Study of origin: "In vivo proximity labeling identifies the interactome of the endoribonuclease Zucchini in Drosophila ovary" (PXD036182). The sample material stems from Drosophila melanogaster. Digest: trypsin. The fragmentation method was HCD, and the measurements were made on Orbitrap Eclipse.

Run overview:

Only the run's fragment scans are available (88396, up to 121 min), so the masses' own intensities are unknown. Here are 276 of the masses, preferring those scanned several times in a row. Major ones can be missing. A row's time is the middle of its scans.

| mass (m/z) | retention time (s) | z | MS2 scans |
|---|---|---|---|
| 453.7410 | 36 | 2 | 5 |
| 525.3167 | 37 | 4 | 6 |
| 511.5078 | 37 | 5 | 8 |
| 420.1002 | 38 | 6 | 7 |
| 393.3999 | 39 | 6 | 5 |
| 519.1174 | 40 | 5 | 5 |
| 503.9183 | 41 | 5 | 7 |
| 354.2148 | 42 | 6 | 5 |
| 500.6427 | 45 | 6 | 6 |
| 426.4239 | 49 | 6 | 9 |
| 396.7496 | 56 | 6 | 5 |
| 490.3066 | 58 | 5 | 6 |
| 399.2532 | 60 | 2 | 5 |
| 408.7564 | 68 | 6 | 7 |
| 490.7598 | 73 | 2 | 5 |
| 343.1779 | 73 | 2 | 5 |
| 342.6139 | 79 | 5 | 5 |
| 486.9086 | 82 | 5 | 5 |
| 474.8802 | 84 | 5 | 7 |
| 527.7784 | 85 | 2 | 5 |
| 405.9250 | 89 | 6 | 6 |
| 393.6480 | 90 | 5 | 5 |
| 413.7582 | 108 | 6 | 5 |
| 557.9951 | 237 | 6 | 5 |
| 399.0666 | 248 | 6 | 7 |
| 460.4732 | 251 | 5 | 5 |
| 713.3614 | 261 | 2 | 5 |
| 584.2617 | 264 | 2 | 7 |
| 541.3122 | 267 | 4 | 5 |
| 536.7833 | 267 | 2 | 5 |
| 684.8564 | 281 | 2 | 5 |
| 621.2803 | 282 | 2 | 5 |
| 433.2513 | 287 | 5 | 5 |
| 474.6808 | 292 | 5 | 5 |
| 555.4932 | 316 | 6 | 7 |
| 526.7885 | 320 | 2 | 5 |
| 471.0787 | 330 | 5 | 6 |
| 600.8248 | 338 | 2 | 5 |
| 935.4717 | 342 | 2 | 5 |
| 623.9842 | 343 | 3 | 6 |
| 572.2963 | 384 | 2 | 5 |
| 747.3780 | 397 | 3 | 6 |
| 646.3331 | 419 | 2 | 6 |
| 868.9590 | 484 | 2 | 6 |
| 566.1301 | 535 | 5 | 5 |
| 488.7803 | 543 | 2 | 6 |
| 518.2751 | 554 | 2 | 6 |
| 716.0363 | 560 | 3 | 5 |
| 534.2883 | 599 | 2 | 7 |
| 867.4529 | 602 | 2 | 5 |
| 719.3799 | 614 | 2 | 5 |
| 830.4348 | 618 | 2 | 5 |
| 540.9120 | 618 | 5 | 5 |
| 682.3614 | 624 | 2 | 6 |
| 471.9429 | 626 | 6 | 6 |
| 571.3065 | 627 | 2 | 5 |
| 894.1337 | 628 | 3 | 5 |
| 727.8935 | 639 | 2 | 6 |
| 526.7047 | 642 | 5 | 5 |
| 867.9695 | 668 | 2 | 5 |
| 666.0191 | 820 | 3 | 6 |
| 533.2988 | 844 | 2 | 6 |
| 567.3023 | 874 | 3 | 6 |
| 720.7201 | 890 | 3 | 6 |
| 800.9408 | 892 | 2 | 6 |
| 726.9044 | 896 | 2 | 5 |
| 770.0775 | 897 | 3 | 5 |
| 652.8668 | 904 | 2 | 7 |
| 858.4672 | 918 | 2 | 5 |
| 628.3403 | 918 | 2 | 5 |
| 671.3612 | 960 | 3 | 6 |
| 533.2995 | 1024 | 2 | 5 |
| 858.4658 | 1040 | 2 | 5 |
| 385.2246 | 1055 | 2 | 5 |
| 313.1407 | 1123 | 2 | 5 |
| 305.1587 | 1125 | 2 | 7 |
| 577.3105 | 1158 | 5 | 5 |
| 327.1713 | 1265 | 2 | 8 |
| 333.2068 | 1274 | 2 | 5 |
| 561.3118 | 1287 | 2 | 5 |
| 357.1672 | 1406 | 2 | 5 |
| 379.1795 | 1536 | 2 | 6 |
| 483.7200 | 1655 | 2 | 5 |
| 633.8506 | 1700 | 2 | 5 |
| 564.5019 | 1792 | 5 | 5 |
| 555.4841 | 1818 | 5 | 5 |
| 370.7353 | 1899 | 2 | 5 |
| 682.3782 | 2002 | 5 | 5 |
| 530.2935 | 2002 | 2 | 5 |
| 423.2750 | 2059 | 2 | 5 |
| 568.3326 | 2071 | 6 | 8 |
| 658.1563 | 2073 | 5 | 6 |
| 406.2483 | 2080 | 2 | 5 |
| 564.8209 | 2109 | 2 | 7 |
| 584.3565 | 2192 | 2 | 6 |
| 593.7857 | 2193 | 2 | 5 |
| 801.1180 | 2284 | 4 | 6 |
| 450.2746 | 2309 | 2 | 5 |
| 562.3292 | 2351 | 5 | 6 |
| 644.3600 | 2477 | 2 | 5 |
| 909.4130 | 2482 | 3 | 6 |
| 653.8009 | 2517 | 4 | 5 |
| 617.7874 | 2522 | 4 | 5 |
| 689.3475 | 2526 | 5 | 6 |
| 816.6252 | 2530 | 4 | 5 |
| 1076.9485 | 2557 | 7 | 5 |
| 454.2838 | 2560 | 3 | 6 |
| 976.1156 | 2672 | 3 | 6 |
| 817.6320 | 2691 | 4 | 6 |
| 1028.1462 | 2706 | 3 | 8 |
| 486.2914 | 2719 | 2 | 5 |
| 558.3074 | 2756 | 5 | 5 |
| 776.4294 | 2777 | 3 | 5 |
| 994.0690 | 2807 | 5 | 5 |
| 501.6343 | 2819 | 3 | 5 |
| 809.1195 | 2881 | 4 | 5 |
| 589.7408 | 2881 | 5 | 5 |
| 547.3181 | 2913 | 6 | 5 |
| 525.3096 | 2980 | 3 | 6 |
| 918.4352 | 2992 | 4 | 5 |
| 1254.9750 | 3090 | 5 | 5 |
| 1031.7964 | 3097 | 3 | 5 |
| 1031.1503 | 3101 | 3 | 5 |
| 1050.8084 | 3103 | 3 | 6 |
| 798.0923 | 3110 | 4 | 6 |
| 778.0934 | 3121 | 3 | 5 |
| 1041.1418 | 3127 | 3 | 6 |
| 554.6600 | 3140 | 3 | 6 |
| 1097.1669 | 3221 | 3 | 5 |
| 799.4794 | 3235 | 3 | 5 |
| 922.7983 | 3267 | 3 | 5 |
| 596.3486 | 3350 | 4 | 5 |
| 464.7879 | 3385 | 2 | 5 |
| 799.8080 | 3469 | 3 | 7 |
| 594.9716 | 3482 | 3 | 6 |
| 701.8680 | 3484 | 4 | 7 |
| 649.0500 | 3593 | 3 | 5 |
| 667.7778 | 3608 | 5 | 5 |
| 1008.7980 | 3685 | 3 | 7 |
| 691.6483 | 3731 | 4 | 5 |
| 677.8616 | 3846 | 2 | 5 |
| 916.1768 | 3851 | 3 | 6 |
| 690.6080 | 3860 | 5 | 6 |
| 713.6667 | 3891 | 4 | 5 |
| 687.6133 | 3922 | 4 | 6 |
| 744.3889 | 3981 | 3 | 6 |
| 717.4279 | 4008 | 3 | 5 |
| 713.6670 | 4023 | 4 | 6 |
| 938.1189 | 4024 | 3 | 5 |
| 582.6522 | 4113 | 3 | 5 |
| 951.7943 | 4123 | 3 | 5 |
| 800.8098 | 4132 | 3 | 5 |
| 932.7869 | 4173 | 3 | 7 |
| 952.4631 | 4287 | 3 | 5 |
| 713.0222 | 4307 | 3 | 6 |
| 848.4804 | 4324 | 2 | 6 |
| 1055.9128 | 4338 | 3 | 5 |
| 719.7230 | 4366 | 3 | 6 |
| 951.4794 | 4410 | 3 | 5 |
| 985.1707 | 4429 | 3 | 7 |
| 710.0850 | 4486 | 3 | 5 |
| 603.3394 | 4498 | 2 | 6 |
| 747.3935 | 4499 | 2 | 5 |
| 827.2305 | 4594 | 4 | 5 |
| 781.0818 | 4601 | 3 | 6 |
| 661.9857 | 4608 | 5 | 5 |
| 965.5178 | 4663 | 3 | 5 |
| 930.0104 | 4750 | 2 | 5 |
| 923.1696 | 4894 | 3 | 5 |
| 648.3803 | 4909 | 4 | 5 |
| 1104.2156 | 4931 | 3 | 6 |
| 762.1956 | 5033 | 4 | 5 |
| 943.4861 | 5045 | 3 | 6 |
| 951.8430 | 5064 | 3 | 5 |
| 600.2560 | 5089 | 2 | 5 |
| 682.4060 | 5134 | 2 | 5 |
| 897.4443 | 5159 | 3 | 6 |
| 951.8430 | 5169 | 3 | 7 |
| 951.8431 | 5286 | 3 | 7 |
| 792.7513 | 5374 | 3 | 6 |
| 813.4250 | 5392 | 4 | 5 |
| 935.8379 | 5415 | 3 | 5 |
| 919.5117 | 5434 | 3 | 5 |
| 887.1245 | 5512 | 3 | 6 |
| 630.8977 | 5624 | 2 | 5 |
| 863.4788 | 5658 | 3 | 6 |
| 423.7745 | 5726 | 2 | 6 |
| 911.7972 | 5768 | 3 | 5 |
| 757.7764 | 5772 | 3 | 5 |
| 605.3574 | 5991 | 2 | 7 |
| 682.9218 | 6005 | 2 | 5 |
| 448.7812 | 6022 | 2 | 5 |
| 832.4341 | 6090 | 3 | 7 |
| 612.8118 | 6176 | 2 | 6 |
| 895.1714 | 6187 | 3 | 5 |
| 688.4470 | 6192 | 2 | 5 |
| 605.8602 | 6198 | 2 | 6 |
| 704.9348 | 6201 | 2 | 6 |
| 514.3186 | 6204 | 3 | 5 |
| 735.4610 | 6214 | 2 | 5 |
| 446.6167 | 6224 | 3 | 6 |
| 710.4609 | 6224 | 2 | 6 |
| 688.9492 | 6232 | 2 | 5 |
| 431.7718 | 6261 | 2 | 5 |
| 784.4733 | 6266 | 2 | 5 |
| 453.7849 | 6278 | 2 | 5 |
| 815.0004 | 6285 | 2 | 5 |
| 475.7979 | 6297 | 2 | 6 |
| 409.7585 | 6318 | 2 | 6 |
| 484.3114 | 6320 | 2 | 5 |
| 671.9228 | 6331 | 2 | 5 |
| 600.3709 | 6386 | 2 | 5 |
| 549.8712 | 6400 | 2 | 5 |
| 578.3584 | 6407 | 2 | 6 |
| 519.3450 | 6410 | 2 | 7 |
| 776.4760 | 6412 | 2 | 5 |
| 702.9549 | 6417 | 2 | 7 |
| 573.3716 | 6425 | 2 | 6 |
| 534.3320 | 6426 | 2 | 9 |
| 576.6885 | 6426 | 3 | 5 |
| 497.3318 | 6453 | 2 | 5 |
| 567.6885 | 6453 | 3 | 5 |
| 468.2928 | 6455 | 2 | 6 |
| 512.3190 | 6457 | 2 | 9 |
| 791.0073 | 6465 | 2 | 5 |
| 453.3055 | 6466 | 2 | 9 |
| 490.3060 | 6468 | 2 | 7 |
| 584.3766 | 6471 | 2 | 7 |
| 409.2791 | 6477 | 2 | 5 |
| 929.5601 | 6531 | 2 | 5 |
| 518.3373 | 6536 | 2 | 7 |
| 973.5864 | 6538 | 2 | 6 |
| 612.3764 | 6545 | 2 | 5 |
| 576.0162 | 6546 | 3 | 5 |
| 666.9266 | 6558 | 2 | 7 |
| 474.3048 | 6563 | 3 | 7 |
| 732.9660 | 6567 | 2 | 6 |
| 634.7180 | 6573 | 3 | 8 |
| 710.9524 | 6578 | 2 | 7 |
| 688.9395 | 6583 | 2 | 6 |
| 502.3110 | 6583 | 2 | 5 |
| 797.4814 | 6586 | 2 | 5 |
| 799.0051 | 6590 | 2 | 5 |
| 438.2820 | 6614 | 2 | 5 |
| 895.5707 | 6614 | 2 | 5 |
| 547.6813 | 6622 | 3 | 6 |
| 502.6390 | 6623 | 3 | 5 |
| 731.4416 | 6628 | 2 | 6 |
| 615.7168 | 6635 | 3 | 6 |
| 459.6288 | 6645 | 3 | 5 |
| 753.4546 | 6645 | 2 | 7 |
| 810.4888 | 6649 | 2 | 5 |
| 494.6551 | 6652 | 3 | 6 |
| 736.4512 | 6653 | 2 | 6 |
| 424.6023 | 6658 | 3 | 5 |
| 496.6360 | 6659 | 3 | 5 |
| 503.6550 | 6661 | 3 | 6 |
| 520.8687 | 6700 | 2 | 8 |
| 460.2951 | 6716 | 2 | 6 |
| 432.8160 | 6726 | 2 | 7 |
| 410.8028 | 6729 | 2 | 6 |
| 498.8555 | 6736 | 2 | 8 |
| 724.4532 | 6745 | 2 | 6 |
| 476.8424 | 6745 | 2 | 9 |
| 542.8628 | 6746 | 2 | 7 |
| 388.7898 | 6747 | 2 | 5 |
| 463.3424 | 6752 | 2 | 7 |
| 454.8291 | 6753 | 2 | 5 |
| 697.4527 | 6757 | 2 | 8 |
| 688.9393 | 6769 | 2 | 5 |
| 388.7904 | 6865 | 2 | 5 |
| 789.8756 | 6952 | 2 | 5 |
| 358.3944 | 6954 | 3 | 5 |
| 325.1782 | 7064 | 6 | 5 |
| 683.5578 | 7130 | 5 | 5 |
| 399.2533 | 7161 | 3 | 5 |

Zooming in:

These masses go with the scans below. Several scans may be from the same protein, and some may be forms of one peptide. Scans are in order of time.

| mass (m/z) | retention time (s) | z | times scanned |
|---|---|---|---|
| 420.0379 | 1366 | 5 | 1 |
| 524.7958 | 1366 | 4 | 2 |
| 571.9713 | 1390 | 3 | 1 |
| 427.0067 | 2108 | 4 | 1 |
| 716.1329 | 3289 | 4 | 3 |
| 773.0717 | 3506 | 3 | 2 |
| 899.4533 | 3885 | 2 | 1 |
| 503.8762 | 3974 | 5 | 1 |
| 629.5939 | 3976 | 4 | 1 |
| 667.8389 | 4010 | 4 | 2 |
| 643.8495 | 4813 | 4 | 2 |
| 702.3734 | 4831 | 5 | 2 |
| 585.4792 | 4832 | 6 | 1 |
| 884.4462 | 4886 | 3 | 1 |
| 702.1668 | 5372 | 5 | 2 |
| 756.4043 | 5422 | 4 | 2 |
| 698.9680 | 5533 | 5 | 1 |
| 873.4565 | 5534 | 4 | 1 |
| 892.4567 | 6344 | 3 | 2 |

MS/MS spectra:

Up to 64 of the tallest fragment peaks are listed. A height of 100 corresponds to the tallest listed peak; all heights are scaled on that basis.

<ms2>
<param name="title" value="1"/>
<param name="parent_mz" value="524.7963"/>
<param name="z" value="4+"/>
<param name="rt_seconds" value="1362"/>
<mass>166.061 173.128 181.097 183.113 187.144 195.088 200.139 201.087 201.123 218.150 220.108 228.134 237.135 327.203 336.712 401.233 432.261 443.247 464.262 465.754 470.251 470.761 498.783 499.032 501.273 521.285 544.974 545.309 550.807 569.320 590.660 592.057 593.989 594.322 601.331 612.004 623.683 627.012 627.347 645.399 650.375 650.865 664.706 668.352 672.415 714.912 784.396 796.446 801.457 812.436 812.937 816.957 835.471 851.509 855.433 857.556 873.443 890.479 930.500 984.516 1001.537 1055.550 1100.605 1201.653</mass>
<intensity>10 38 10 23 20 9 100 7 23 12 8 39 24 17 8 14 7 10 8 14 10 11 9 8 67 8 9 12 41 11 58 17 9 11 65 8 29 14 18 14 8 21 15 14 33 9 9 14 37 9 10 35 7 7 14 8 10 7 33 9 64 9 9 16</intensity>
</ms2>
Peptide call: NLVHGFKVTVAEEGARGLAK (prob. 99%)
From: Phosphate carrier protein, mitochondrial (Mpcp2, Q0E8E8)
Fragment ions: 218.150 -> y2; 672.415 -> y7; 336.712 -> y7^2; 801.457 -> y8; 401.233 -> y8^2; 930.500 -> y9; 465.754 -> y9^2; 1001.537 -> y10; 501.273 -> y10^2; 1100.605 -> y11; 550.807 -> y11^2; 1201.653 -> y12; 601.331 -> y12^2; 650.865 -> y13^2; 714.912 -> y14^2; 816.957 -> y16^2; 544.974 -> y16^3; 590.660 -> y17^3; 443.247 -> y17^4; 623.683 -> y18^3; 228.134 -> b2; 327.203 -> b3; 464.262 -> b4; 521.285 -> b5; 668.352 -> b6; 796.446 -> b7; 498.783 -> b9^2; 627.012 -> b18^3; 201.123 -> y2-NH3; 984.516 -> y10-NH3; 200.139 -> a2; 195.088 -> HG internal; 201.087 -> AE internal; 237.135 -> VH internal; 432.261 -> GFKV internal; 470.251 -> HGFK internal; 545.309 -> y16^3+i; 627.347 -> b18^3+i

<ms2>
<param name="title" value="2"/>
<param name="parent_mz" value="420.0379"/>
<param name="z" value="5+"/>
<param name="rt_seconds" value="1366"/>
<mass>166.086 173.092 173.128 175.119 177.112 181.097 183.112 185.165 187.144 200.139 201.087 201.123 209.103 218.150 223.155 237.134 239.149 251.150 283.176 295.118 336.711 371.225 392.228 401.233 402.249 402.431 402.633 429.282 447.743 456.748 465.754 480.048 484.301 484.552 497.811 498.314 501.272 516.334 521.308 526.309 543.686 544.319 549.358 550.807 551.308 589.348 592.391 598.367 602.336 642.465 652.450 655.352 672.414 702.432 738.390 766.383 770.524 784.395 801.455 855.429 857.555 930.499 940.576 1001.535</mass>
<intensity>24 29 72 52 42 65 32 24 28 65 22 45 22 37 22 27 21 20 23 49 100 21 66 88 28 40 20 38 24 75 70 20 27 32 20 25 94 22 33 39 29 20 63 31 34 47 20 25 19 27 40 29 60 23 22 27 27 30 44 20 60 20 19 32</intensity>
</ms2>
The same neutral mass as scan 1, at another charge and at about the same time. The peaks in common include scan 1's y7^2, y8, y8^2, y9, y9^2, y10, y10^2 and y11^2.
Peptide call: NLVHGFKVTVAEEGARGLAK (prob. 90%)
From: Phosphate carrier protein, mitochondrial (Mpcp2, Q0E8E8)
Fragment ions: 218.150 -> y2; 672.414 -> y7; 336.711 -> y7^2; 801.455 -> y8; 401.233 -> y8^2; 930.499 -> y9; 465.754 -> y9^2; 1001.535 -> y10; 501.272 -> y10^2; 550.807 -> y11^2; 201.123 -> y2-NH3; 371.225 -> y4-NH3; 598.367 -> y6-NH3; 392.228 -> y8-H2O^2; 456.748 -> y9-H2O^2; 200.139 -> a2; 551.308 -> y11^2+i

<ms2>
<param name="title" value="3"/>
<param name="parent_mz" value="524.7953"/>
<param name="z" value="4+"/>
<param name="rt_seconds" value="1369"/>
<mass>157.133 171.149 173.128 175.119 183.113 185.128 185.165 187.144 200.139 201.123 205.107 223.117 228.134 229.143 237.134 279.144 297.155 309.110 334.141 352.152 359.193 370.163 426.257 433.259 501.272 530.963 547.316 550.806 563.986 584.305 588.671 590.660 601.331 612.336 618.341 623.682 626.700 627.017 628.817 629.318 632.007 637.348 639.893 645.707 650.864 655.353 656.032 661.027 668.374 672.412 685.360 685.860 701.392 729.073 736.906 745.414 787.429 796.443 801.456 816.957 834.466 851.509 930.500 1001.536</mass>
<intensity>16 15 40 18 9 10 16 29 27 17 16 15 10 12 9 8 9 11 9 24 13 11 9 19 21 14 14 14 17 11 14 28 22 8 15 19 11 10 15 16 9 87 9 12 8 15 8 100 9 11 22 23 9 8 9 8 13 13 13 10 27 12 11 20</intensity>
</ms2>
The same neutral mass as scan 2, in a different charge state and at about the same time. The peaks in common include that scan's y7, y8, y9, y10, y10^2 and y11^2.
Peptide call: NLVHGFKVTVAEEGARGLAK (prob. 99%)
From: Phosphate carrier protein, mitochondrial (Mpcp2, Q0E8E8)
Fragment ions: 672.412 -> y7; 801.456 -> y8; 930.500 -> y9; 1001.536 -> y10; 501.272 -> y10^2; 550.806 -> y11^2; 601.331 -> y12^2; 650.864 -> y13^2; 816.957 -> y16^2; 590.660 -> y17^3; 623.682 -> y18^3; 228.134 -> b2; 796.443 -> b7; 201.123 -> y2-NH3; 200.139 -> a2

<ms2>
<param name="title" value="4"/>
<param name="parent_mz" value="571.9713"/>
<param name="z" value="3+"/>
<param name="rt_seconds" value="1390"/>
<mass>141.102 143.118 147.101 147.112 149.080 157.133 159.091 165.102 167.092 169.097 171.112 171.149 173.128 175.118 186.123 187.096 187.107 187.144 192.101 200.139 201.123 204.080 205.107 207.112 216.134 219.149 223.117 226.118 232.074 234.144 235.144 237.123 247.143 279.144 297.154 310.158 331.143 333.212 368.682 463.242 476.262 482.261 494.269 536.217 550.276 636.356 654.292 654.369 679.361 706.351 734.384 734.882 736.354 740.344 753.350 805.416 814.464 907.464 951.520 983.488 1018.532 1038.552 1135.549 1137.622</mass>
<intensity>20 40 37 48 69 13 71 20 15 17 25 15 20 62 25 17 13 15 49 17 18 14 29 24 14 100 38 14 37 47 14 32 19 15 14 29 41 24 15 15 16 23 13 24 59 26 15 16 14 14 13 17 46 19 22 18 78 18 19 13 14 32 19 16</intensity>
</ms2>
Peptide call: VFC[+57.0215]AVVSHPADVVVSK (prob. 99%)
From: Phosphate carrier protein, mitochondrial (Mpcp2, Q0E8E8)
Fragment ions: 147.112 -> y1; 234.144 -> y2; 333.212 -> y3; 814.464 -> y8; 951.520 -> y9; 476.262 -> y9^2; 1038.552 -> y10; 1137.622 -> y11; 654.369 -> y13^2; 734.384 -> y14^2; 247.143 -> b2; 216.134 -> y2-H2O; 219.149 -> a2; 331.143 -> C[+57.0215]AV internal; 482.261 -> PADVV internal; 734.882 -> y14^2+i

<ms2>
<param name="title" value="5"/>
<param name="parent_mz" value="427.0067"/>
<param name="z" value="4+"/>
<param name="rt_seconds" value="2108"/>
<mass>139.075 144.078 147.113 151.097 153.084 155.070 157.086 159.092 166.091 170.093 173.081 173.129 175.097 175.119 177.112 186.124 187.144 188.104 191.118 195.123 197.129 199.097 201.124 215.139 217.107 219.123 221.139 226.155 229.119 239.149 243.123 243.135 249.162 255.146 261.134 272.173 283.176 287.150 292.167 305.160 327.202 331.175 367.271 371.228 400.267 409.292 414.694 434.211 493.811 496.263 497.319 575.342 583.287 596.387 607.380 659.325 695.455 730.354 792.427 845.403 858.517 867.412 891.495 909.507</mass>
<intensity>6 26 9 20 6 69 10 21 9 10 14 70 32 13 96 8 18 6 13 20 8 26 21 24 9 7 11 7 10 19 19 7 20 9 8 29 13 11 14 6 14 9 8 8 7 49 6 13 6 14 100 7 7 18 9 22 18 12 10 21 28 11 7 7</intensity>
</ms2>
Peptide call: TVELLYKYVVPKPR (prob. 99%)
From: Phosphate carrier protein, mitochondrial (Mpcp2, Q0E8E8)
Fragment ions: 175.119 -> y1; 272.173 -> y2; 400.267 -> y3; 497.319 -> y4; 249.162 -> y4^2; 596.387 -> y5; 695.455 -> y6; 858.517 -> y7; 493.811 -> y8^2; 575.342 -> y9^2; 201.124 -> b2; 255.146 -> y2-NH3; 173.129 -> a2

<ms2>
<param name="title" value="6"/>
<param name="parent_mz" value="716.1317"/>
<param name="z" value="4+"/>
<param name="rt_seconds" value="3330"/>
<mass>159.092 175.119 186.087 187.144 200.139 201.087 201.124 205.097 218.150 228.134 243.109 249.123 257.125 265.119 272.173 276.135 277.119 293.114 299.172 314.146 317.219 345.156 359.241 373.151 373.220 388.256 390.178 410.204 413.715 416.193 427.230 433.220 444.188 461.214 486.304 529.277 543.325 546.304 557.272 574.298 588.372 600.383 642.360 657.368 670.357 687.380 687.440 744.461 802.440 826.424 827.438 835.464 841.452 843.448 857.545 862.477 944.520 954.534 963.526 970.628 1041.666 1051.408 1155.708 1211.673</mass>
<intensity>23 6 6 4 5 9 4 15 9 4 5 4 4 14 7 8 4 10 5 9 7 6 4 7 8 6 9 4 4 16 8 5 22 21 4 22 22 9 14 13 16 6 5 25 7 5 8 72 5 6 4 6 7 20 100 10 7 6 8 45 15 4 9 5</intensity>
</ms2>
Peptide call: LNQAKGASAISVAKSLGFSGMWNGLTPR (prob. 90%)
From: Phosphate carrier protein, mitochondrial (Mpcp2, Q0E8E8)
Fragment ions: 175.119 -> y1; 272.173 -> y2; 373.220 -> y3; 486.304 -> y4; 543.325 -> y5; 657.368 -> y6; 843.448 -> y7; 228.134 -> b2; 427.230 -> b4; 841.452 -> b9; 954.534 -> b10; 1211.673 -> b13; 944.520 -> b20^2; 826.424 -> y7-NH3; 413.715 -> y7-NH3^2; 410.204 -> b4-NH3; 200.139 -> a2; 314.146 -> NQA internal; 159.092 -> imm W
Likely co-fragmented peptide: FGANAILGVSLAVAK/2 at m/z 715.92, with 205.097 -> b2; 218.150 -> y2; 276.135 -> b3; 317.219 -> y3; 388.256 -> y4; 390.178 -> b4; 461.214 -> b5; 574.298 -> b6; 588.372 -> y6; 687.380 -> b7; 687.440 -> y7; 744.461 -> y8; 857.545 -> y9; 970.628 -> y10; 1041.666 -> y11; 1155.708 -> y12

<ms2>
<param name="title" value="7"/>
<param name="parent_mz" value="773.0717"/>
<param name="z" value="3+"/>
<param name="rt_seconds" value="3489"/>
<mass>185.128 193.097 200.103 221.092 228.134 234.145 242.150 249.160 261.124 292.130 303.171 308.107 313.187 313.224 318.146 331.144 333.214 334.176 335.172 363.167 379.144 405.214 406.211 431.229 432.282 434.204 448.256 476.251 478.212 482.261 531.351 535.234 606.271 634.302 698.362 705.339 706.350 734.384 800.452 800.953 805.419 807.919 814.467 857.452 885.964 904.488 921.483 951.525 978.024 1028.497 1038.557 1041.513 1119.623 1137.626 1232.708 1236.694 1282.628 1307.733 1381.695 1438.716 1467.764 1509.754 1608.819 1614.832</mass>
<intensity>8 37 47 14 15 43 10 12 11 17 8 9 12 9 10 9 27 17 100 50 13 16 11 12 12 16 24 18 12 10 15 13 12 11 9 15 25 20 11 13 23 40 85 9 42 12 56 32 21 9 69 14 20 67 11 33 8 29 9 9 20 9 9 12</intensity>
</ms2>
Compared with scan 4, the neutral mass is about 603.30 Da heavier. Shared peaks include scan 4's y2, y3, y8, y9, y10, y11 and y14^2.
Peptide call: AAGYIAGVFC[+57.0215]AVVSHPADVVVSK (prob. 99%)
From: Phosphate carrier protein, mitochondrial (Mpcp2, Q0E8E8)
Fragment ions: 234.145 -> y2; 333.214 -> y3; 432.282 -> y4; 531.351 -> y5; 814.467 -> y8; 951.525 -> y9; 1038.557 -> y10; 1137.626 -> y11; 1236.694 -> y12; 1307.733 -> y13; 1467.764 -> y14; 734.384 -> y14^2; 1614.832 -> y15; 807.919 -> y15^2; 857.452 -> y16^2; 885.964 -> y17^2; 921.483 -> y18^2; 978.024 -> y19^2; 200.103 -> b3; 363.167 -> b4; 476.251 -> b5; 1119.623 -> y11-H2O; 335.172 -> a4; 448.256 -> a5; 185.128 -> IA internal; 193.097 -> GY-CO internal; 221.092 -> GY internal; 228.134 -> AGV internal; 242.150 -> IAG internal; 292.130 -> AGY internal; 308.107 -> FC[+57.0215] internal; 331.144 -> C[+57.0215]AV internal; 334.176 -> GYI internal; 379.144 -> FC[+57.0215]A internal; 405.214 -> AGYI internal; 478.212 -> VFC[+57.0215]A internal; 482.261 -> PADVV internal

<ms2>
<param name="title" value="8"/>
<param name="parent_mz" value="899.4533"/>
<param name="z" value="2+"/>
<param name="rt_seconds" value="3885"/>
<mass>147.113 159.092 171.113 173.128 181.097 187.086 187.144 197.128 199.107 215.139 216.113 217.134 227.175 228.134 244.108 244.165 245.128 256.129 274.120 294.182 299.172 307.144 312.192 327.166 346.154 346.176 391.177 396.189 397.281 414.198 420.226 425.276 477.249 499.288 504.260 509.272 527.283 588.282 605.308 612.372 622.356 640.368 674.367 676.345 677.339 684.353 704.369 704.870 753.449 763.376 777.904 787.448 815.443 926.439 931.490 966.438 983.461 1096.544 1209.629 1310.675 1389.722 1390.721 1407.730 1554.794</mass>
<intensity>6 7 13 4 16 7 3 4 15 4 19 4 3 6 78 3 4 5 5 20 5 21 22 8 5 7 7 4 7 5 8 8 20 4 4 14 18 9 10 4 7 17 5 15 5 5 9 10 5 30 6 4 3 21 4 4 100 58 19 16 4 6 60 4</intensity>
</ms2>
Peptide call: GWFPTLLGYSAQGLC[+57.0215]K (prob. 99%)
From: Phosphate carrier protein, mitochondrial (Mpcp2, Q0E8E8)
Fragment ions: 147.113 -> y1; 307.144 -> y2; 420.226 -> y3; 477.249 -> y4; 605.308 -> y5; 676.345 -> y6; 763.376 -> y7; 926.439 -> y8; 983.461 -> y9; 1096.544 -> y10; 1209.629 -> y11; 1310.675 -> y12; 1407.730 -> y13; 704.369 -> y13^2; 1554.794 -> y14; 777.904 -> y14^2; 244.108 -> b2; 391.177 -> b3; 815.443 -> b7; 588.282 -> y5-NH3; 966.438 -> y9-NH3; 1389.722 -> y13-H2O; 684.353 -> b6-H2O; 216.113 -> a2; 787.448 -> a7; 171.113 -> LG internal; 181.097 -> PT-H2O internal; 187.144 -> TL-CO internal; 197.128 -> TL-H2O internal; 199.107 -> PT internal; 215.139 -> TL internal; 217.134 -> FP-CO internal; 227.175 -> LL internal; 245.128 -> FP internal; 274.120 -> LC[+57.0215] internal; 294.182 -> PTL-H2O internal; 299.172 -> QGL internal; 312.192 -> PTL internal; 346.176 -> FPT internal; 425.276 -> PTLL internal; 159.092 -> imm W; 704.870 -> y13^2+i; 1390.721 -> y13-H2O+i

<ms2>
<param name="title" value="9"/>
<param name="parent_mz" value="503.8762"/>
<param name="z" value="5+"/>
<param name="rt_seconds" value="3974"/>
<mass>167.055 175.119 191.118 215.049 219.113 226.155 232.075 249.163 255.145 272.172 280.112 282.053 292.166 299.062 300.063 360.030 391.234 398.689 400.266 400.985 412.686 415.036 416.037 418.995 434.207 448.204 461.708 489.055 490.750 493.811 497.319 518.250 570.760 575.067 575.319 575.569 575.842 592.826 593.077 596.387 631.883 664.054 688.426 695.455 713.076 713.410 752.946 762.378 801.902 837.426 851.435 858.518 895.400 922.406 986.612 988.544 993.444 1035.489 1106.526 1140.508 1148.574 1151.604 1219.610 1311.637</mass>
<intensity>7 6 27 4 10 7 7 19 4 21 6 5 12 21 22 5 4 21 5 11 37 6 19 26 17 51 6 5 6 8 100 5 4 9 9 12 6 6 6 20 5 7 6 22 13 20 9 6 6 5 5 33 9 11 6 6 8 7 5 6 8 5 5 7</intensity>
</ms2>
Compared with scan 5, the neutral mass is about 810.35 Da heavier. The peaks in common include that scan's y2, y3, y4, y4^2, y5, y6, y7 and y8^2.
Peptide call: FAC[+57.0215]FERTVELLYKYVVPKPR (prob. 99%)
From: Phosphate carrier protein, mitochondrial (Mpcp2, Q0E8E8)
Fragment ions: 175.119 -> y1; 272.172 -> y2; 400.266 -> y3; 497.319 -> y4; 249.163 -> y4^2; 596.387 -> y5; 695.455 -> y6; 858.518 -> y7; 986.612 -> y8; 493.811 -> y8^2; 631.883 -> y10^2; 688.426 -> y11^2; 752.946 -> y12^2; 664.054 -> y16^3; 713.076 -> y17^3; 219.113 -> b2; 1140.508 -> b9; 570.760 -> b9^2; 255.145 -> y2-NH3; 191.118 -> a2; 226.155 -> PK internal; 232.075 -> AC[+57.0215] internal; 292.166 -> YK internal; 391.234 -> KYV internal; 713.410 -> y17^3+i

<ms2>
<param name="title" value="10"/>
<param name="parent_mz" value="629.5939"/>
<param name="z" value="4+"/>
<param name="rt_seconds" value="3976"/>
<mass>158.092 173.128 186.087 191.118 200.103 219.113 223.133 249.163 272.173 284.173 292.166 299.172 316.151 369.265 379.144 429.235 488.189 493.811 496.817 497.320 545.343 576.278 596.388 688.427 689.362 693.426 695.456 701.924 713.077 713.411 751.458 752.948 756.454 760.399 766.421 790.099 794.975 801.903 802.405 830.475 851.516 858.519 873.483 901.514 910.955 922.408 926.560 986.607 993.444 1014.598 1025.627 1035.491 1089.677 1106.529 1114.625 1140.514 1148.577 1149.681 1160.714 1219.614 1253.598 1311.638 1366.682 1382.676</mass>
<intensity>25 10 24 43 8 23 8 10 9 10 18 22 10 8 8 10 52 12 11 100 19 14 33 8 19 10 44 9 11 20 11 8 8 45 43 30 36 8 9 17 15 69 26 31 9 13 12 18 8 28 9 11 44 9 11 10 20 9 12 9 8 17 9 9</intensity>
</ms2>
Same neutral mass as scan 9, in a different charge state and at about the same time. Recurring here: that scan's y5, y6, y7, y8, y8^2, y11^2, y12^2 and y17^3.
Peptide call: FAC[+57.0215]FERTVELLYKYVVPKPR (prob. 99%)
From: Phosphate carrier protein, mitochondrial (Mpcp2, Q0E8E8)
Fragment ions: 272.173 -> y2; 497.320 -> y4; 249.163 -> y4^2; 596.388 -> y5; 695.456 -> y6; 858.519 -> y7; 986.607 -> y8; 493.811 -> y8^2; 1149.681 -> y9; 688.427 -> y11^2; 752.948 -> y12^2; 713.077 -> y17^3; 766.421 -> y18^3; 790.099 -> y19^3; 219.113 -> b2; 379.144 -> b3; 1140.514 -> b9; 1253.598 -> b10; 1366.682 -> b11; 910.955 -> b14^2; 158.092 -> y1-NH3; 191.118 -> a2; 292.166 -> YK internal; 713.411 -> y17^3+i

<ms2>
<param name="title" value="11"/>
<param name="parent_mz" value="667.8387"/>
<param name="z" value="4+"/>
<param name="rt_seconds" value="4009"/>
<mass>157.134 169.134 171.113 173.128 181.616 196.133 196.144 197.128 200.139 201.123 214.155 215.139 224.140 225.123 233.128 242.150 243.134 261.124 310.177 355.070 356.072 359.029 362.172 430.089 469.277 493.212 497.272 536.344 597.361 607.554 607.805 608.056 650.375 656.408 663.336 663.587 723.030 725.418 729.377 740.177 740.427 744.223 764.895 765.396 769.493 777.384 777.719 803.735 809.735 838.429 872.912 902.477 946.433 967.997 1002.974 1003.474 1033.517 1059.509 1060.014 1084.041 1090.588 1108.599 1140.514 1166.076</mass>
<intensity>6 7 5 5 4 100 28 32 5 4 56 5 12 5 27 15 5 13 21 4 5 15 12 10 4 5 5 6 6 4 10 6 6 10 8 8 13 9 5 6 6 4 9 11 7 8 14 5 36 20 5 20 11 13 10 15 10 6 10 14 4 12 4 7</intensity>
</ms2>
Peptide call: QIPYTMMKFAC[+57.0215]FERTVELLYK (prob. 99%)
From: Phosphate carrier protein, mitochondrial (Mpcp2, Q0E8E8)
Fragment ions: 310.177 -> y2; 536.344 -> y4; 729.377 -> y11^2; 764.895 -> y12^2; 838.429 -> y13^2; 902.477 -> y14^2; 967.997 -> y15^2; 1033.517 -> y16^2; 1084.041 -> y17^2; 723.030 -> y17^3; 777.384 -> y18^3; 809.735 -> y19^3; 607.554 -> y19^4; 242.150 -> b2; 224.140 -> b2-H2O; 225.123 -> b2-NH3; 214.155 -> a2; 663.336 -> precursor-H2O^4; 663.587 -> precursor-NH3^4; 362.172 -> PYT internal; 493.212 -> PYTM internal; 607.805 -> y19^4+i; 608.056 -> y19^4+2i; 765.396 -> y12^2+i; 777.719 -> y18^3+i

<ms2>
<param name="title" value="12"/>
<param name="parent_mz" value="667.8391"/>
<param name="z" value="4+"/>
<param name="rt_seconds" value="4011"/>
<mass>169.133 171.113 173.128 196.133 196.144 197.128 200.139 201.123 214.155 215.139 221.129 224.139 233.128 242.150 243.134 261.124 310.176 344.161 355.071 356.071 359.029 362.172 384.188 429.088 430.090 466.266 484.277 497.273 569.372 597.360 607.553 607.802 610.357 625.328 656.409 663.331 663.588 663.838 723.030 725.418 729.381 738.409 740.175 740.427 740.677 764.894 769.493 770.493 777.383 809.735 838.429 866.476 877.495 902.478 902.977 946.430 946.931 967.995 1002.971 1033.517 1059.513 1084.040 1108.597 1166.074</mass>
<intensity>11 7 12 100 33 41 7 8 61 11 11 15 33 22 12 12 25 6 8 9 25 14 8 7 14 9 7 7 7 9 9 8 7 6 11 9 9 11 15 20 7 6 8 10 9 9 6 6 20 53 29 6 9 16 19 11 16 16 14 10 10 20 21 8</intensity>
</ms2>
The same precursor as scan 11 and at about the same time. Shared peaks include scan 11's y14^2, y15^2, y16^2, y17^2, y17^3, y18^3, y19^3 and y19^4.
Peptide call: QIPYTMMKFAC[+57.0215]FERTVELLYK (prob. 99%)
From: Phosphate carrier protein, mitochondrial (Mpcp2, Q0E8E8)
Fragment ions: 310.176 -> y2; 729.381 -> y11^2; 764.894 -> y12^2; 838.429 -> y13^2; 902.478 -> y14^2; 967.995 -> y15^2; 1033.517 -> y16^2; 1084.040 -> y17^2; 723.030 -> y17^3; 777.383 -> y18^3; 809.735 -> y19^3; 607.553 -> y19^4; 242.150 -> b2; 224.139 -> b2-H2O; 214.155 -> a2; 663.331 -> precursor-H2O^4; 663.588 -> precursor-NH3^4; 344.161 -> PYT-H2O internal; 362.172 -> PYT internal; 607.802 -> y19^4+i; 663.838 -> precursor-NH3^4+i; 902.977 -> y14^2+i

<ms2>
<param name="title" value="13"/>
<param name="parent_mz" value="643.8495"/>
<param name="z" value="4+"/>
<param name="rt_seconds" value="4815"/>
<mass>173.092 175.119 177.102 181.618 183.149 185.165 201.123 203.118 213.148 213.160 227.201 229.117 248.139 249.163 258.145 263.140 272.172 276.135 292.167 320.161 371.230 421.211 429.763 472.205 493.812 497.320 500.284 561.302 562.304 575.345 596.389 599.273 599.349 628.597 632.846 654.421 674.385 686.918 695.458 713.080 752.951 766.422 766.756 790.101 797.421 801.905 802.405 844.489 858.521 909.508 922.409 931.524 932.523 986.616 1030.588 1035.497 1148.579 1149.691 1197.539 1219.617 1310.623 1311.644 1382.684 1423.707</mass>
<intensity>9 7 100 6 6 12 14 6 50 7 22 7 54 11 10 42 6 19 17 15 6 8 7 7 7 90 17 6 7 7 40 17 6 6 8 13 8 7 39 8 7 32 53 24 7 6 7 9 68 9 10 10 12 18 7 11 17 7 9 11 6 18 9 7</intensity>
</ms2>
Relative to scan 10, this peptide measures about 57.02 Da heavier. The peaks in common include scan 10's y7, y8, y8^2, y9, y12^2, y17^3, y18^3 and y19^3. Moved by the same mass: scan 10's b2 to 276.135, b9 to 1197.539, b10 to 1310.623, b11 to 1423.707.
Peptide call: [+57.0215]-FAC[+57.0215]FERTVELLYKYVVPKPR (prob. 70%)
From: Phosphate carrier protein, mitochondrial (Mpcp2, Q0E8E8), if the peptide is right
Fragment ions: 175.119 -> y1; 272.172 -> y2; 497.320 -> y4; 249.163 -> y4^2; 596.389 -> y5; 695.458 -> y6; 858.521 -> y7; 429.763 -> y7^2; 986.616 -> y8; 493.812 -> y8^2; 1149.691 -> y9; 575.345 -> y9^2; 752.951 -> y12^2; 713.080 -> y17^3; 766.422 -> y18^3; 790.101 -> y19^3; 276.135 -> b2; 1197.539 -> b9; 599.273 -> b9^2; 1310.623 -> b10; 1423.707 -> b11; 844.489 -> y14-NH3^2; 177.102 -> a1; 248.139 -> a2; 201.123 -> TV internal; 229.117 -> VE internal; 263.140 -> YV internal; 292.167 -> YK internal; 766.756 -> y18^3+i

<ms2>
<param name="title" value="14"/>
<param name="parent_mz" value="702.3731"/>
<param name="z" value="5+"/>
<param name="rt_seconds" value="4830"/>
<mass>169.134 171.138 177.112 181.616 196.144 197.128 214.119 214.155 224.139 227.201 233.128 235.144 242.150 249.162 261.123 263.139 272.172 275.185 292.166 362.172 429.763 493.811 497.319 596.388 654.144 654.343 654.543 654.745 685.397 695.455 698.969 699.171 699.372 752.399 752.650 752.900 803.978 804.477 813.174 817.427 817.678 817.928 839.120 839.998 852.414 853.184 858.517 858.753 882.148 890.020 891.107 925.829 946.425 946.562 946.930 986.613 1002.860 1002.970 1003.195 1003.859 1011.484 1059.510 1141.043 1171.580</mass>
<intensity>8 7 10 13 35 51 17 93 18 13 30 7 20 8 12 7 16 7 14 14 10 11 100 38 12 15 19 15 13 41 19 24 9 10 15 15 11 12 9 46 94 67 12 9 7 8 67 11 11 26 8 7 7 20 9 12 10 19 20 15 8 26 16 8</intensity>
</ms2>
Compared with scan 10, this peptide measures about 992.48 Da heavier. Shared peaks include that scan's y2, y4, y4^2, y5, y6, y7, y8 and y8^2.
Peptide call: QIPYTMMKFAC[+57.0215]FERTVELLYKYVVPKPR (prob. 90%)
From: Phosphate carrier protein, mitochondrial (Mpcp2, Q0E8E8)
Fragment ions: 272.172 -> y2; 497.319 -> y4; 249.162 -> y4^2; 596.388 -> y5; 695.455 -> y6; 858.517 -> y7; 429.763 -> y7^2; 986.613 -> y8; 493.811 -> y8^2; 839.120 -> y20^3; 1002.860 -> y24^3; 654.144 -> y26^5; 242.150 -> b2; 224.139 -> b2-H2O; 1171.580 -> b19-NH3^2; 214.155 -> a2; 698.969 -> precursor-NH3^5; 362.172 -> PYT internal; 654.343 -> y26^5+i; 654.543 -> y26^5+2i; 654.745 -> y26^5+3i; 699.171 -> precursor-NH3^5+i; 699.372 -> precursor-NH3^5+2i; 1003.195 -> y24^3+i

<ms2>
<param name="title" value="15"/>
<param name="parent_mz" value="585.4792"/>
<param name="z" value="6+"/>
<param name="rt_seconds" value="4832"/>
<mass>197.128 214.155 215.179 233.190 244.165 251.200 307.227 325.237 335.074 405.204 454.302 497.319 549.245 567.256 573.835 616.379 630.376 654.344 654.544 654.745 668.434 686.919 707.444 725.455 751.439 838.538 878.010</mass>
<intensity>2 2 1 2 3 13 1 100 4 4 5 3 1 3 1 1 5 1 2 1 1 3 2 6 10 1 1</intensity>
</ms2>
Peptide call: QIPYTMMKFAC[+57.0215]FERTVELLYKYVVPKPR (prob. 60%)
From: Phosphate carrier protein, mitochondrial (Mpcp2, Q0E8E8), if the peptide is right
Fragment ions: 497.319 -> y4; 214.155 -> a2
Likely co-fragmented peptide: KSTAQVVLRYLIEIGTIPLPK/4 at m/z 585.61, with 244.165 -> y2; 454.302 -> y4; 668.434 -> y6; 725.455 -> y7; 838.538 -> y8

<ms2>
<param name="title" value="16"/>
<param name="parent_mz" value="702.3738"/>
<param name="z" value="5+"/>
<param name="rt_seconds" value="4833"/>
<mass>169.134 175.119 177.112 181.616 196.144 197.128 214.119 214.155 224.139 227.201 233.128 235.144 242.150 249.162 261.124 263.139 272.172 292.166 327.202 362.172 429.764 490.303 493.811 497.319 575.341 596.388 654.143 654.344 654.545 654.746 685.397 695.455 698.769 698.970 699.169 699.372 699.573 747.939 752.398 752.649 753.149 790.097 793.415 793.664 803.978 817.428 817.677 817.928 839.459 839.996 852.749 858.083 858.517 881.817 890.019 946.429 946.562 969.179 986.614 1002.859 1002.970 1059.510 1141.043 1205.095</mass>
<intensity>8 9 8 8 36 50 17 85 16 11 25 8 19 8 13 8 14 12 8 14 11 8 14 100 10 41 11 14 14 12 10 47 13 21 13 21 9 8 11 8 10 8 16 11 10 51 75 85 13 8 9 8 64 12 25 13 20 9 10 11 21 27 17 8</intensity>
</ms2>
The same precursor as scan 14 and at about the same time. The peaks in common include that scan's y5, y6, y7, y7^2, y8, y8^2, y24^3 and y26^5.
Peptide call: QIPYTMMKFAC[+57.0215]FERTVELLYKYVVPKPR (prob. 90%)
From: Phosphate carrier protein, mitochondrial (Mpcp2, Q0E8E8)
Fragment ions: 175.119 -> y1; 272.172 -> y2; 497.319 -> y4; 249.162 -> y4^2; 596.388 -> y5; 695.455 -> y6; 858.517 -> y7; 429.764 -> y7^2; 986.614 -> y8; 493.811 -> y8^2; 575.341 -> y9^2; 790.097 -> y19^3; 881.817 -> y21^3; 969.179 -> y23^3; 1002.859 -> y24^3; 654.143 -> y26^5; 242.150 -> b2; 224.139 -> b2-H2O; 214.155 -> a2; 698.769 -> precursor-H2O^5; 698.970 -> precursor-NH3^5; 362.172 -> PYT internal; 490.303 -> KYVV internal; 654.344 -> y26^5+i; 654.545 -> y26^5+2i; 654.746 -> y26^5+3i; 699.169 -> precursor-NH3^5+i; 699.372 -> precursor-NH3^5+2i; 699.573 -> precursor-NH3^5+3i

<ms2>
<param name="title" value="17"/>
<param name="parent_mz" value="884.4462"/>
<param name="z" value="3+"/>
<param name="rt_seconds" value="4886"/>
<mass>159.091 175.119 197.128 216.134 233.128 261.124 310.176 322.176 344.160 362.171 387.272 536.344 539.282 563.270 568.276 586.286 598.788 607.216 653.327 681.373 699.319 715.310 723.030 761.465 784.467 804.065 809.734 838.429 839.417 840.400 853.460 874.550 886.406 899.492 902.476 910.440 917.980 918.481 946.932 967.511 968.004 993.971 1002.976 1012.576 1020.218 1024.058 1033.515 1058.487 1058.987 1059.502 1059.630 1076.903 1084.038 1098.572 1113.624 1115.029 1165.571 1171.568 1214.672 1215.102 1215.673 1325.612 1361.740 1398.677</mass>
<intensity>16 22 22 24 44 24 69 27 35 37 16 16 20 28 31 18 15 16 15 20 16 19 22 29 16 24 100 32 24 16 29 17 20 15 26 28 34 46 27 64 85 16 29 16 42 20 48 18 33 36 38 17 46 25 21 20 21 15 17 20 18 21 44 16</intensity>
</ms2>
Relative to scan 11, this peptide measures about 17.01 Da lighter. The peaks in common include scan 11's y2, y4, y13^2, y14^2, y15^2, y16^2, y17^2 and y19^3.
Peptide call: [-17.0265]-QIPYTMMKFAC[+57.0215]FERTVELLYK (prob. 90%)
From: Phosphate carrier protein, mitochondrial (Mpcp2, Q0E8E8)
Fragment ions: 310.176 -> y2; 536.344 -> y4; 838.429 -> y13^2; 902.476 -> y14^2; 968.004 -> y15^2; 1033.515 -> y16^2; 1084.038 -> y17^2; 1165.571 -> y18^2; 809.734 -> y19^3; 322.176 -> b3; 586.286 -> b5; 993.971 -> b16^2; 1058.487 -> b17^2; 1115.029 -> b18^2; 1171.568 -> b19^2; 568.276 -> b5-H2O; 699.319 -> b6-H2O; 197.128 -> a2; 344.160 -> PYT-H2O internal; 362.171 -> PYT internal; 1058.987 -> b17^2+i

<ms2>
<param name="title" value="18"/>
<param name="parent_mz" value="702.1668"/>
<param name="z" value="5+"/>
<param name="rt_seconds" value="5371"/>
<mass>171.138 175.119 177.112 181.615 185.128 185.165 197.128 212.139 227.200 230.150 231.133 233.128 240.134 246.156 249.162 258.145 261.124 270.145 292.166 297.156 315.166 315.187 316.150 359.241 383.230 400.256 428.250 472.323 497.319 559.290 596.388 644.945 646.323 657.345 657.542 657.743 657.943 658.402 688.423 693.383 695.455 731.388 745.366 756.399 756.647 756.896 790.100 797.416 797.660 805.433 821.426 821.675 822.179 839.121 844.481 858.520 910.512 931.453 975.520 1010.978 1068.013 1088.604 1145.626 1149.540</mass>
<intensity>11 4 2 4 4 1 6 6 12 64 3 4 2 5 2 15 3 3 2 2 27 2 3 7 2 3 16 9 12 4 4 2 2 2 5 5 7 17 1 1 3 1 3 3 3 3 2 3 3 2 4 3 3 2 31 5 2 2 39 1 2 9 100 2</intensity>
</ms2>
Peptide call: [-17.0265]-QIPYTM[+15.9949]MKFAC[+57.0215]FERTVELLYKYVVPKPR (prob. 45%) / [-17.0265]-QIPYTMM[+15.9949]KFAC[+57.0215]FERTVELLYKYVVPKPR (prob. 45%)
Positional isomers that this scan does not fully resolve.
From: Phosphate carrier protein, mitochondrial (Mpcp2, Q0E8E8)
Fragment ions (best match): 175.119 -> y1; 497.319 -> y4; 249.162 -> y4^2; 596.388 -> y5; 695.455 -> y6; 858.520 -> y7; 688.423 -> y11^2; 790.100 -> y19^3; 839.121 -> y20^3; 657.345 -> y26^5; 197.128 -> a2; 657.542 -> y26^5+i; 657.743 -> y26^5+2i; 657.943 -> y26^5+3i

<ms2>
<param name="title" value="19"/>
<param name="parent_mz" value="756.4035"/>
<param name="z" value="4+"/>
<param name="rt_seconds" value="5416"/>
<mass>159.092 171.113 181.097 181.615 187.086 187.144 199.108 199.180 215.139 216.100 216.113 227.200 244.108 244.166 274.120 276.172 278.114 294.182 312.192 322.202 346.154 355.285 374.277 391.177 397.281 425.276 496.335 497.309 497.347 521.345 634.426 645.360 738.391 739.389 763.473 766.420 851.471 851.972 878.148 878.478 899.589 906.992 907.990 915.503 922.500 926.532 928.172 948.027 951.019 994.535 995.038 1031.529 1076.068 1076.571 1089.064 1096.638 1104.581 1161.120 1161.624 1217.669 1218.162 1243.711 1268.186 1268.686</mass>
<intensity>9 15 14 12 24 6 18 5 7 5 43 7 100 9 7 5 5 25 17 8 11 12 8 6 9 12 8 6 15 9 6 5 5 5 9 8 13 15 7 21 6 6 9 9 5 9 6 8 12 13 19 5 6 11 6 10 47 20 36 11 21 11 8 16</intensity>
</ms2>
Peptide call: GWFPTLLGYSAQGLC[+57.0215]KFGLYELFKVK (prob. 99%)
From: Phosphate carrier protein, mitochondrial (Mpcp2, Q0E8E8)
Fragment ions: 374.277 -> y3; 521.345 -> y4; 634.426 -> y5; 763.473 -> y6; 926.532 -> y7; 1096.638 -> y9; 1243.711 -> y10; 766.420 -> y12^2; 851.471 -> y14^2; 915.503 -> y15^2; 951.019 -> y16^2; 994.535 -> y17^2; 1076.068 -> y18^2; 1104.581 -> y19^2; 1161.120 -> y20^2; 1217.669 -> y21^2; 1268.186 -> y22^2; 878.148 -> y23^3; 244.108 -> b2; 391.177 -> b3; 906.992 -> y15-NH3^2; 216.113 -> a2; 171.113 -> LG internal; 181.097 -> PT-H2O internal; 187.144 -> TL-CO internal; 199.108 -> PT internal; 215.139 -> TL internal; 274.120 -> LC[+57.0215] internal; 276.172 -> KF internal; 294.182 -> PTL-H2O internal; 312.192 -> PTL internal; 425.276 -> PTLL internal; 645.360 -> PTLLGY internal; 159.092 -> imm W; 851.972 -> y14^2+i; 995.038 -> y17^2+i; 1076.571 -> y18^2+i; 1161.624 -> y20^2+i; 1218.162 -> y21^2+i; 1268.686 -> y22^2+i

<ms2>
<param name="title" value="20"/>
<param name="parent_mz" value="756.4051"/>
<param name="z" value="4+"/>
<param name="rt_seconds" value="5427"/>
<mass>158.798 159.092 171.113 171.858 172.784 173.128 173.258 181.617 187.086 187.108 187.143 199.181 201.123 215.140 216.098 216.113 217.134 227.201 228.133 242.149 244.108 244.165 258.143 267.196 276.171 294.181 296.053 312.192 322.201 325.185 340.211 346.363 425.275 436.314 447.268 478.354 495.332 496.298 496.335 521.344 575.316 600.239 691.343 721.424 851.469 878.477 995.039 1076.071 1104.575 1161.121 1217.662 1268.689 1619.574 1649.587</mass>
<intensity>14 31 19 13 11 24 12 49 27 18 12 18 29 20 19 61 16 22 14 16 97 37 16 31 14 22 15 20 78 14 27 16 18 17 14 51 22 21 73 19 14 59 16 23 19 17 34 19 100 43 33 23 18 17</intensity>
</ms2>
Same precursor as scan 19 and at about the same time. Shared peaks include that scan's b2, y4, y14^2, y18^2, y19^2, y20^2 and y21^2.
Peptide call: GWFPTLLGYSAQGLC[+57.0215]KFGLYELFKVK (prob. 90%)
From: Phosphate carrier protein, mitochondrial (Mpcp2, Q0E8E8)
Fragment ions: 521.344 -> y4; 851.469 -> y14^2; 1076.071 -> y18^2; 1104.575 -> y19^2; 1161.121 -> y20^2; 1217.662 -> y21^2; 244.108 -> b2; 216.113 -> a2; 294.181 -> PTL-H2O internal; 312.192 -> PTL internal; 425.275 -> PTLL internal; 159.092 -> imm W

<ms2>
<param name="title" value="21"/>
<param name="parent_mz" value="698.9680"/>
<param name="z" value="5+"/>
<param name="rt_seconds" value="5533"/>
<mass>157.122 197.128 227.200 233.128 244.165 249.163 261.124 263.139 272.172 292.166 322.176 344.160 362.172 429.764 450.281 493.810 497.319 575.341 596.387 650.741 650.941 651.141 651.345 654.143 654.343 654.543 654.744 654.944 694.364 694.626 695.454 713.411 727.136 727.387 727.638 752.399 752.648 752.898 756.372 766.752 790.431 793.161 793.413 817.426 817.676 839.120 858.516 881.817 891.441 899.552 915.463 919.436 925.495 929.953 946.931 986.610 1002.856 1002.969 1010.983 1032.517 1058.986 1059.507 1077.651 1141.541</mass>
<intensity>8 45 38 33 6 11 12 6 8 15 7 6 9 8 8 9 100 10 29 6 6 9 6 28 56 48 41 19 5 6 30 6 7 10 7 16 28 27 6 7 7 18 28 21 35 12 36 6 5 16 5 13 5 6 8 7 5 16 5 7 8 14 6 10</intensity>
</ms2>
Relative to scan 14, the neutral mass is about 17.03 Da lighter. Recurring here: scan 14's y6, y7, y7^2, y8, y8^2, y20^3, y24^3 and y26^5.
Peptide call: [-17.0265]-QIPYTMMKFAC[+57.0215]FERTVELLYKYVVPKPR (prob. 90%)
From: Phosphate carrier protein, mitochondrial (Mpcp2, Q0E8E8)
Fragment ions: 272.172 -> y2; 497.319 -> y4; 249.163 -> y4^2; 596.387 -> y5; 695.454 -> y6; 858.516 -> y7; 429.764 -> y7^2; 986.610 -> y8; 493.810 -> y8^2; 575.341 -> y9^2; 839.120 -> y20^3; 881.817 -> y21^3; 925.495 -> y22^3; 1002.856 -> y24^3; 654.143 -> y26^5; 322.176 -> b3; 197.128 -> a2; 654.343 -> y26^5+i; 654.543 -> y26^5+2i; 654.744 -> y26^5+3i
Likely co-fragmented peptide: ITM[+15.9949]LSQGVSMLYSFFMPK/3 at m/z 699.35, with 244.165 -> y2; 362.172 -> b3; 756.372 -> y6; 919.436 -> y7; 1032.517 -> y8

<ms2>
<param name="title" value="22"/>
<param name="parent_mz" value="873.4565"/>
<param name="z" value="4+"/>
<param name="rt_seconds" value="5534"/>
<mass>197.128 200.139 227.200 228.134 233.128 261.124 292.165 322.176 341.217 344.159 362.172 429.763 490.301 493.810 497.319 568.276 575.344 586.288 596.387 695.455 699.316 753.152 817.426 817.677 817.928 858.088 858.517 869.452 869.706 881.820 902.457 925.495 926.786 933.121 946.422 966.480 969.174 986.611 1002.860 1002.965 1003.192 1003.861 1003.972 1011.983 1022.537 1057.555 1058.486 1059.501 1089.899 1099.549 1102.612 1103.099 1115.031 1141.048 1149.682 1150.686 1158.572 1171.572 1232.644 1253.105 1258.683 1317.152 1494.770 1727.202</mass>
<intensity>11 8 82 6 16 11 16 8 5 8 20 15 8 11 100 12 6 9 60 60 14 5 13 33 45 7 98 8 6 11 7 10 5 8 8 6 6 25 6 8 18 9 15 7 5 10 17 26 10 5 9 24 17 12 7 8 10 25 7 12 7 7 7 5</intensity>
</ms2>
Same neutral mass as scan 21, at another charge and at about the same time. Recurring here: scan 21's y7, y7^2, y8, y8^2, y9^2, y21^3, y22^3 and y24^3.
Peptide call: [-17.0265]-QIPYTMMKFAC[+57.0215]FERTVELLYKYVVPKPR (prob. 90%)
From: Phosphate carrier protein, mitochondrial (Mpcp2, Q0E8E8)
Fragment ions: 497.319 -> y4; 596.387 -> y5; 695.455 -> y6; 858.517 -> y7; 429.763 -> y7^2; 986.611 -> y8; 493.810 -> y8^2; 1149.682 -> y9; 575.344 -> y9^2; 881.820 -> y21^3; 925.495 -> y22^3; 969.174 -> y23^3; 1002.860 -> y24^3; 817.426 -> y26^4; 322.176 -> b3; 586.288 -> b5; 1058.486 -> b17^2; 1115.031 -> b18^2; 1171.572 -> b19^2; 1253.105 -> b20^2; 1317.152 -> b21^2; 568.276 -> b5-H2O; 699.316 -> b6-H2O; 197.128 -> a2; 233.128 -> PY-CO internal; 261.124 -> PY internal; 292.165 -> YK internal; 344.159 -> PYT-H2O internal; 362.172 -> PYT internal; 490.301 -> KYVV internal; 817.677 -> y26^4+i; 817.928 -> y26^4+2i; 1003.192 -> y24^3+i; 1150.686 -> y9+i

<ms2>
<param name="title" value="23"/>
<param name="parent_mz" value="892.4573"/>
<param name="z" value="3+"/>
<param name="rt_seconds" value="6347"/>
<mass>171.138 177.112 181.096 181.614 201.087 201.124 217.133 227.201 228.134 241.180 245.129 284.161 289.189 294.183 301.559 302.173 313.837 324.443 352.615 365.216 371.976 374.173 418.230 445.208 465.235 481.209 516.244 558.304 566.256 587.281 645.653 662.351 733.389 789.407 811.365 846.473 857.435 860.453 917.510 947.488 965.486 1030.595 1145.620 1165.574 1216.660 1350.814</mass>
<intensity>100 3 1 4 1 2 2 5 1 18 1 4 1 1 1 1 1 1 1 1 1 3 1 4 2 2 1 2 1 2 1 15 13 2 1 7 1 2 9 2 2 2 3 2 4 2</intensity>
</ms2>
Peptide call: TSLYLAASASAEFFADIALAPFEAAK (prob. 99%)
From: Phosphate carrier protein, mitochondrial (Mpcp2, Q0E8E8)
Fragment ions: 289.189 -> y3; 418.230 -> y4; 662.351 -> y6; 733.389 -> y7; 846.473 -> y8; 917.510 -> y9; 1030.595 -> y10; 1145.620 -> y11; 1216.660 -> y12; 302.173 -> b3; 465.235 -> b4; 965.486 -> b10; 1165.574 -> b12; 201.124 -> y2-NH3; 284.161 -> b3-H2O; 789.407 -> b8-H2O; 860.453 -> b9-H2O; 947.488 -> b10-H2O; 374.173 -> PFE internal; 445.208 -> APFE internal; 481.209 -> FFAD internal; 516.244 -> PFEAA internal

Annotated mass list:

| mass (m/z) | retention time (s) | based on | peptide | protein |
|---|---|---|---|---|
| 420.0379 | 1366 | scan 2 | NLVHGFKVTVAEEGARGLAK | Mpcp2 |
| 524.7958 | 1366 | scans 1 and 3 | NLVHGFKVTVAEEGARGLAK | Mpcp2 |
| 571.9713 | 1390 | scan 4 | VFC[+57.0215]AVVSHPADVVVSK | Mpcp2 |
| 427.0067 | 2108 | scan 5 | TVELLYKYVVPKPR | Mpcp2 |
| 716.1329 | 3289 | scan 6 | LNQAKGASAISVAKSLGFSGMWNGLTPR | Mpcp2 |
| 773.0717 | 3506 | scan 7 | AAGYIAGVFC[+57.0215]AVVSHPADVVVSK | Mpcp2 |
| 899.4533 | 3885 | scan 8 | GWFPTLLGYSAQGLC[+57.0215]K | Mpcp2 |
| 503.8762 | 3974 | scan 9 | FAC[+57.0215]FERTVELLYKYVVPKPR | Mpcp2 |
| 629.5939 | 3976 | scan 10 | FAC[+57.0215]FERTVELLYKYVVPKPR | Mpcp2 |
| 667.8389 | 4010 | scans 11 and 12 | QIPYTMMKFAC[+57.0215]FERTVELLYK | Mpcp2 |
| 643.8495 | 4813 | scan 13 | [+57.0215]-FAC[+57.0215]FERTVELLYKYVVPKPR (uncertain) | Mpcp2, if the peptide is right |
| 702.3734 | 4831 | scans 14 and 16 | QIPYTMMKFAC[+57.0215]FERTVELLYKYVVPKPR | Mpcp2 |
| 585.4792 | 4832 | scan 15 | QIPYTMMKFAC[+57.0215]FERTVELLYKYVVPKPR (uncertain) | Mpcp2, if the peptide is right |
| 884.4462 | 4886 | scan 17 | [-17.0265]-QIPYTMMKFAC[+57.0215]FERTVELLYK | Mpcp2 |
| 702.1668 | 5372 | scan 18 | [-17.0265]-QIPYTM[+15.9949]MKFAC[+57.0215]FERTVELLYKYVVPKPR (site uncertain) | Mpcp2 |
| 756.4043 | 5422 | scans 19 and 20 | GWFPTLLGYSAQGLC[+57.0215]KFGLYELFKVK | Mpcp2 |
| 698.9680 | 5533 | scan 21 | [-17.0265]-QIPYTMMKFAC[+57.0215]FERTVELLYKYVVPKPR | Mpcp2 |
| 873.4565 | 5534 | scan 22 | [-17.0265]-QIPYTMMKFAC[+57.0215]FERTVELLYKYVVPKPR | Mpcp2 |
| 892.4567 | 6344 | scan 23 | TSLYLAASASAEFFADIALAPFEAAK | Mpcp2 |

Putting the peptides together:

- Scans 1, 2, 3, 4, 5, 6, 7, 8, 9, 10, 11, 12, 14, 16, 17, 18, 19, 20, 21, 22 and 23: 11 peptides of Phosphate carrier protein, mitochondrial (Mpcp2, Q0E8E8). These scans cover residues 99-144, 159-184, 224-251 and 265-315 of its 356 residues. Scans 13 and 15 may belong here too.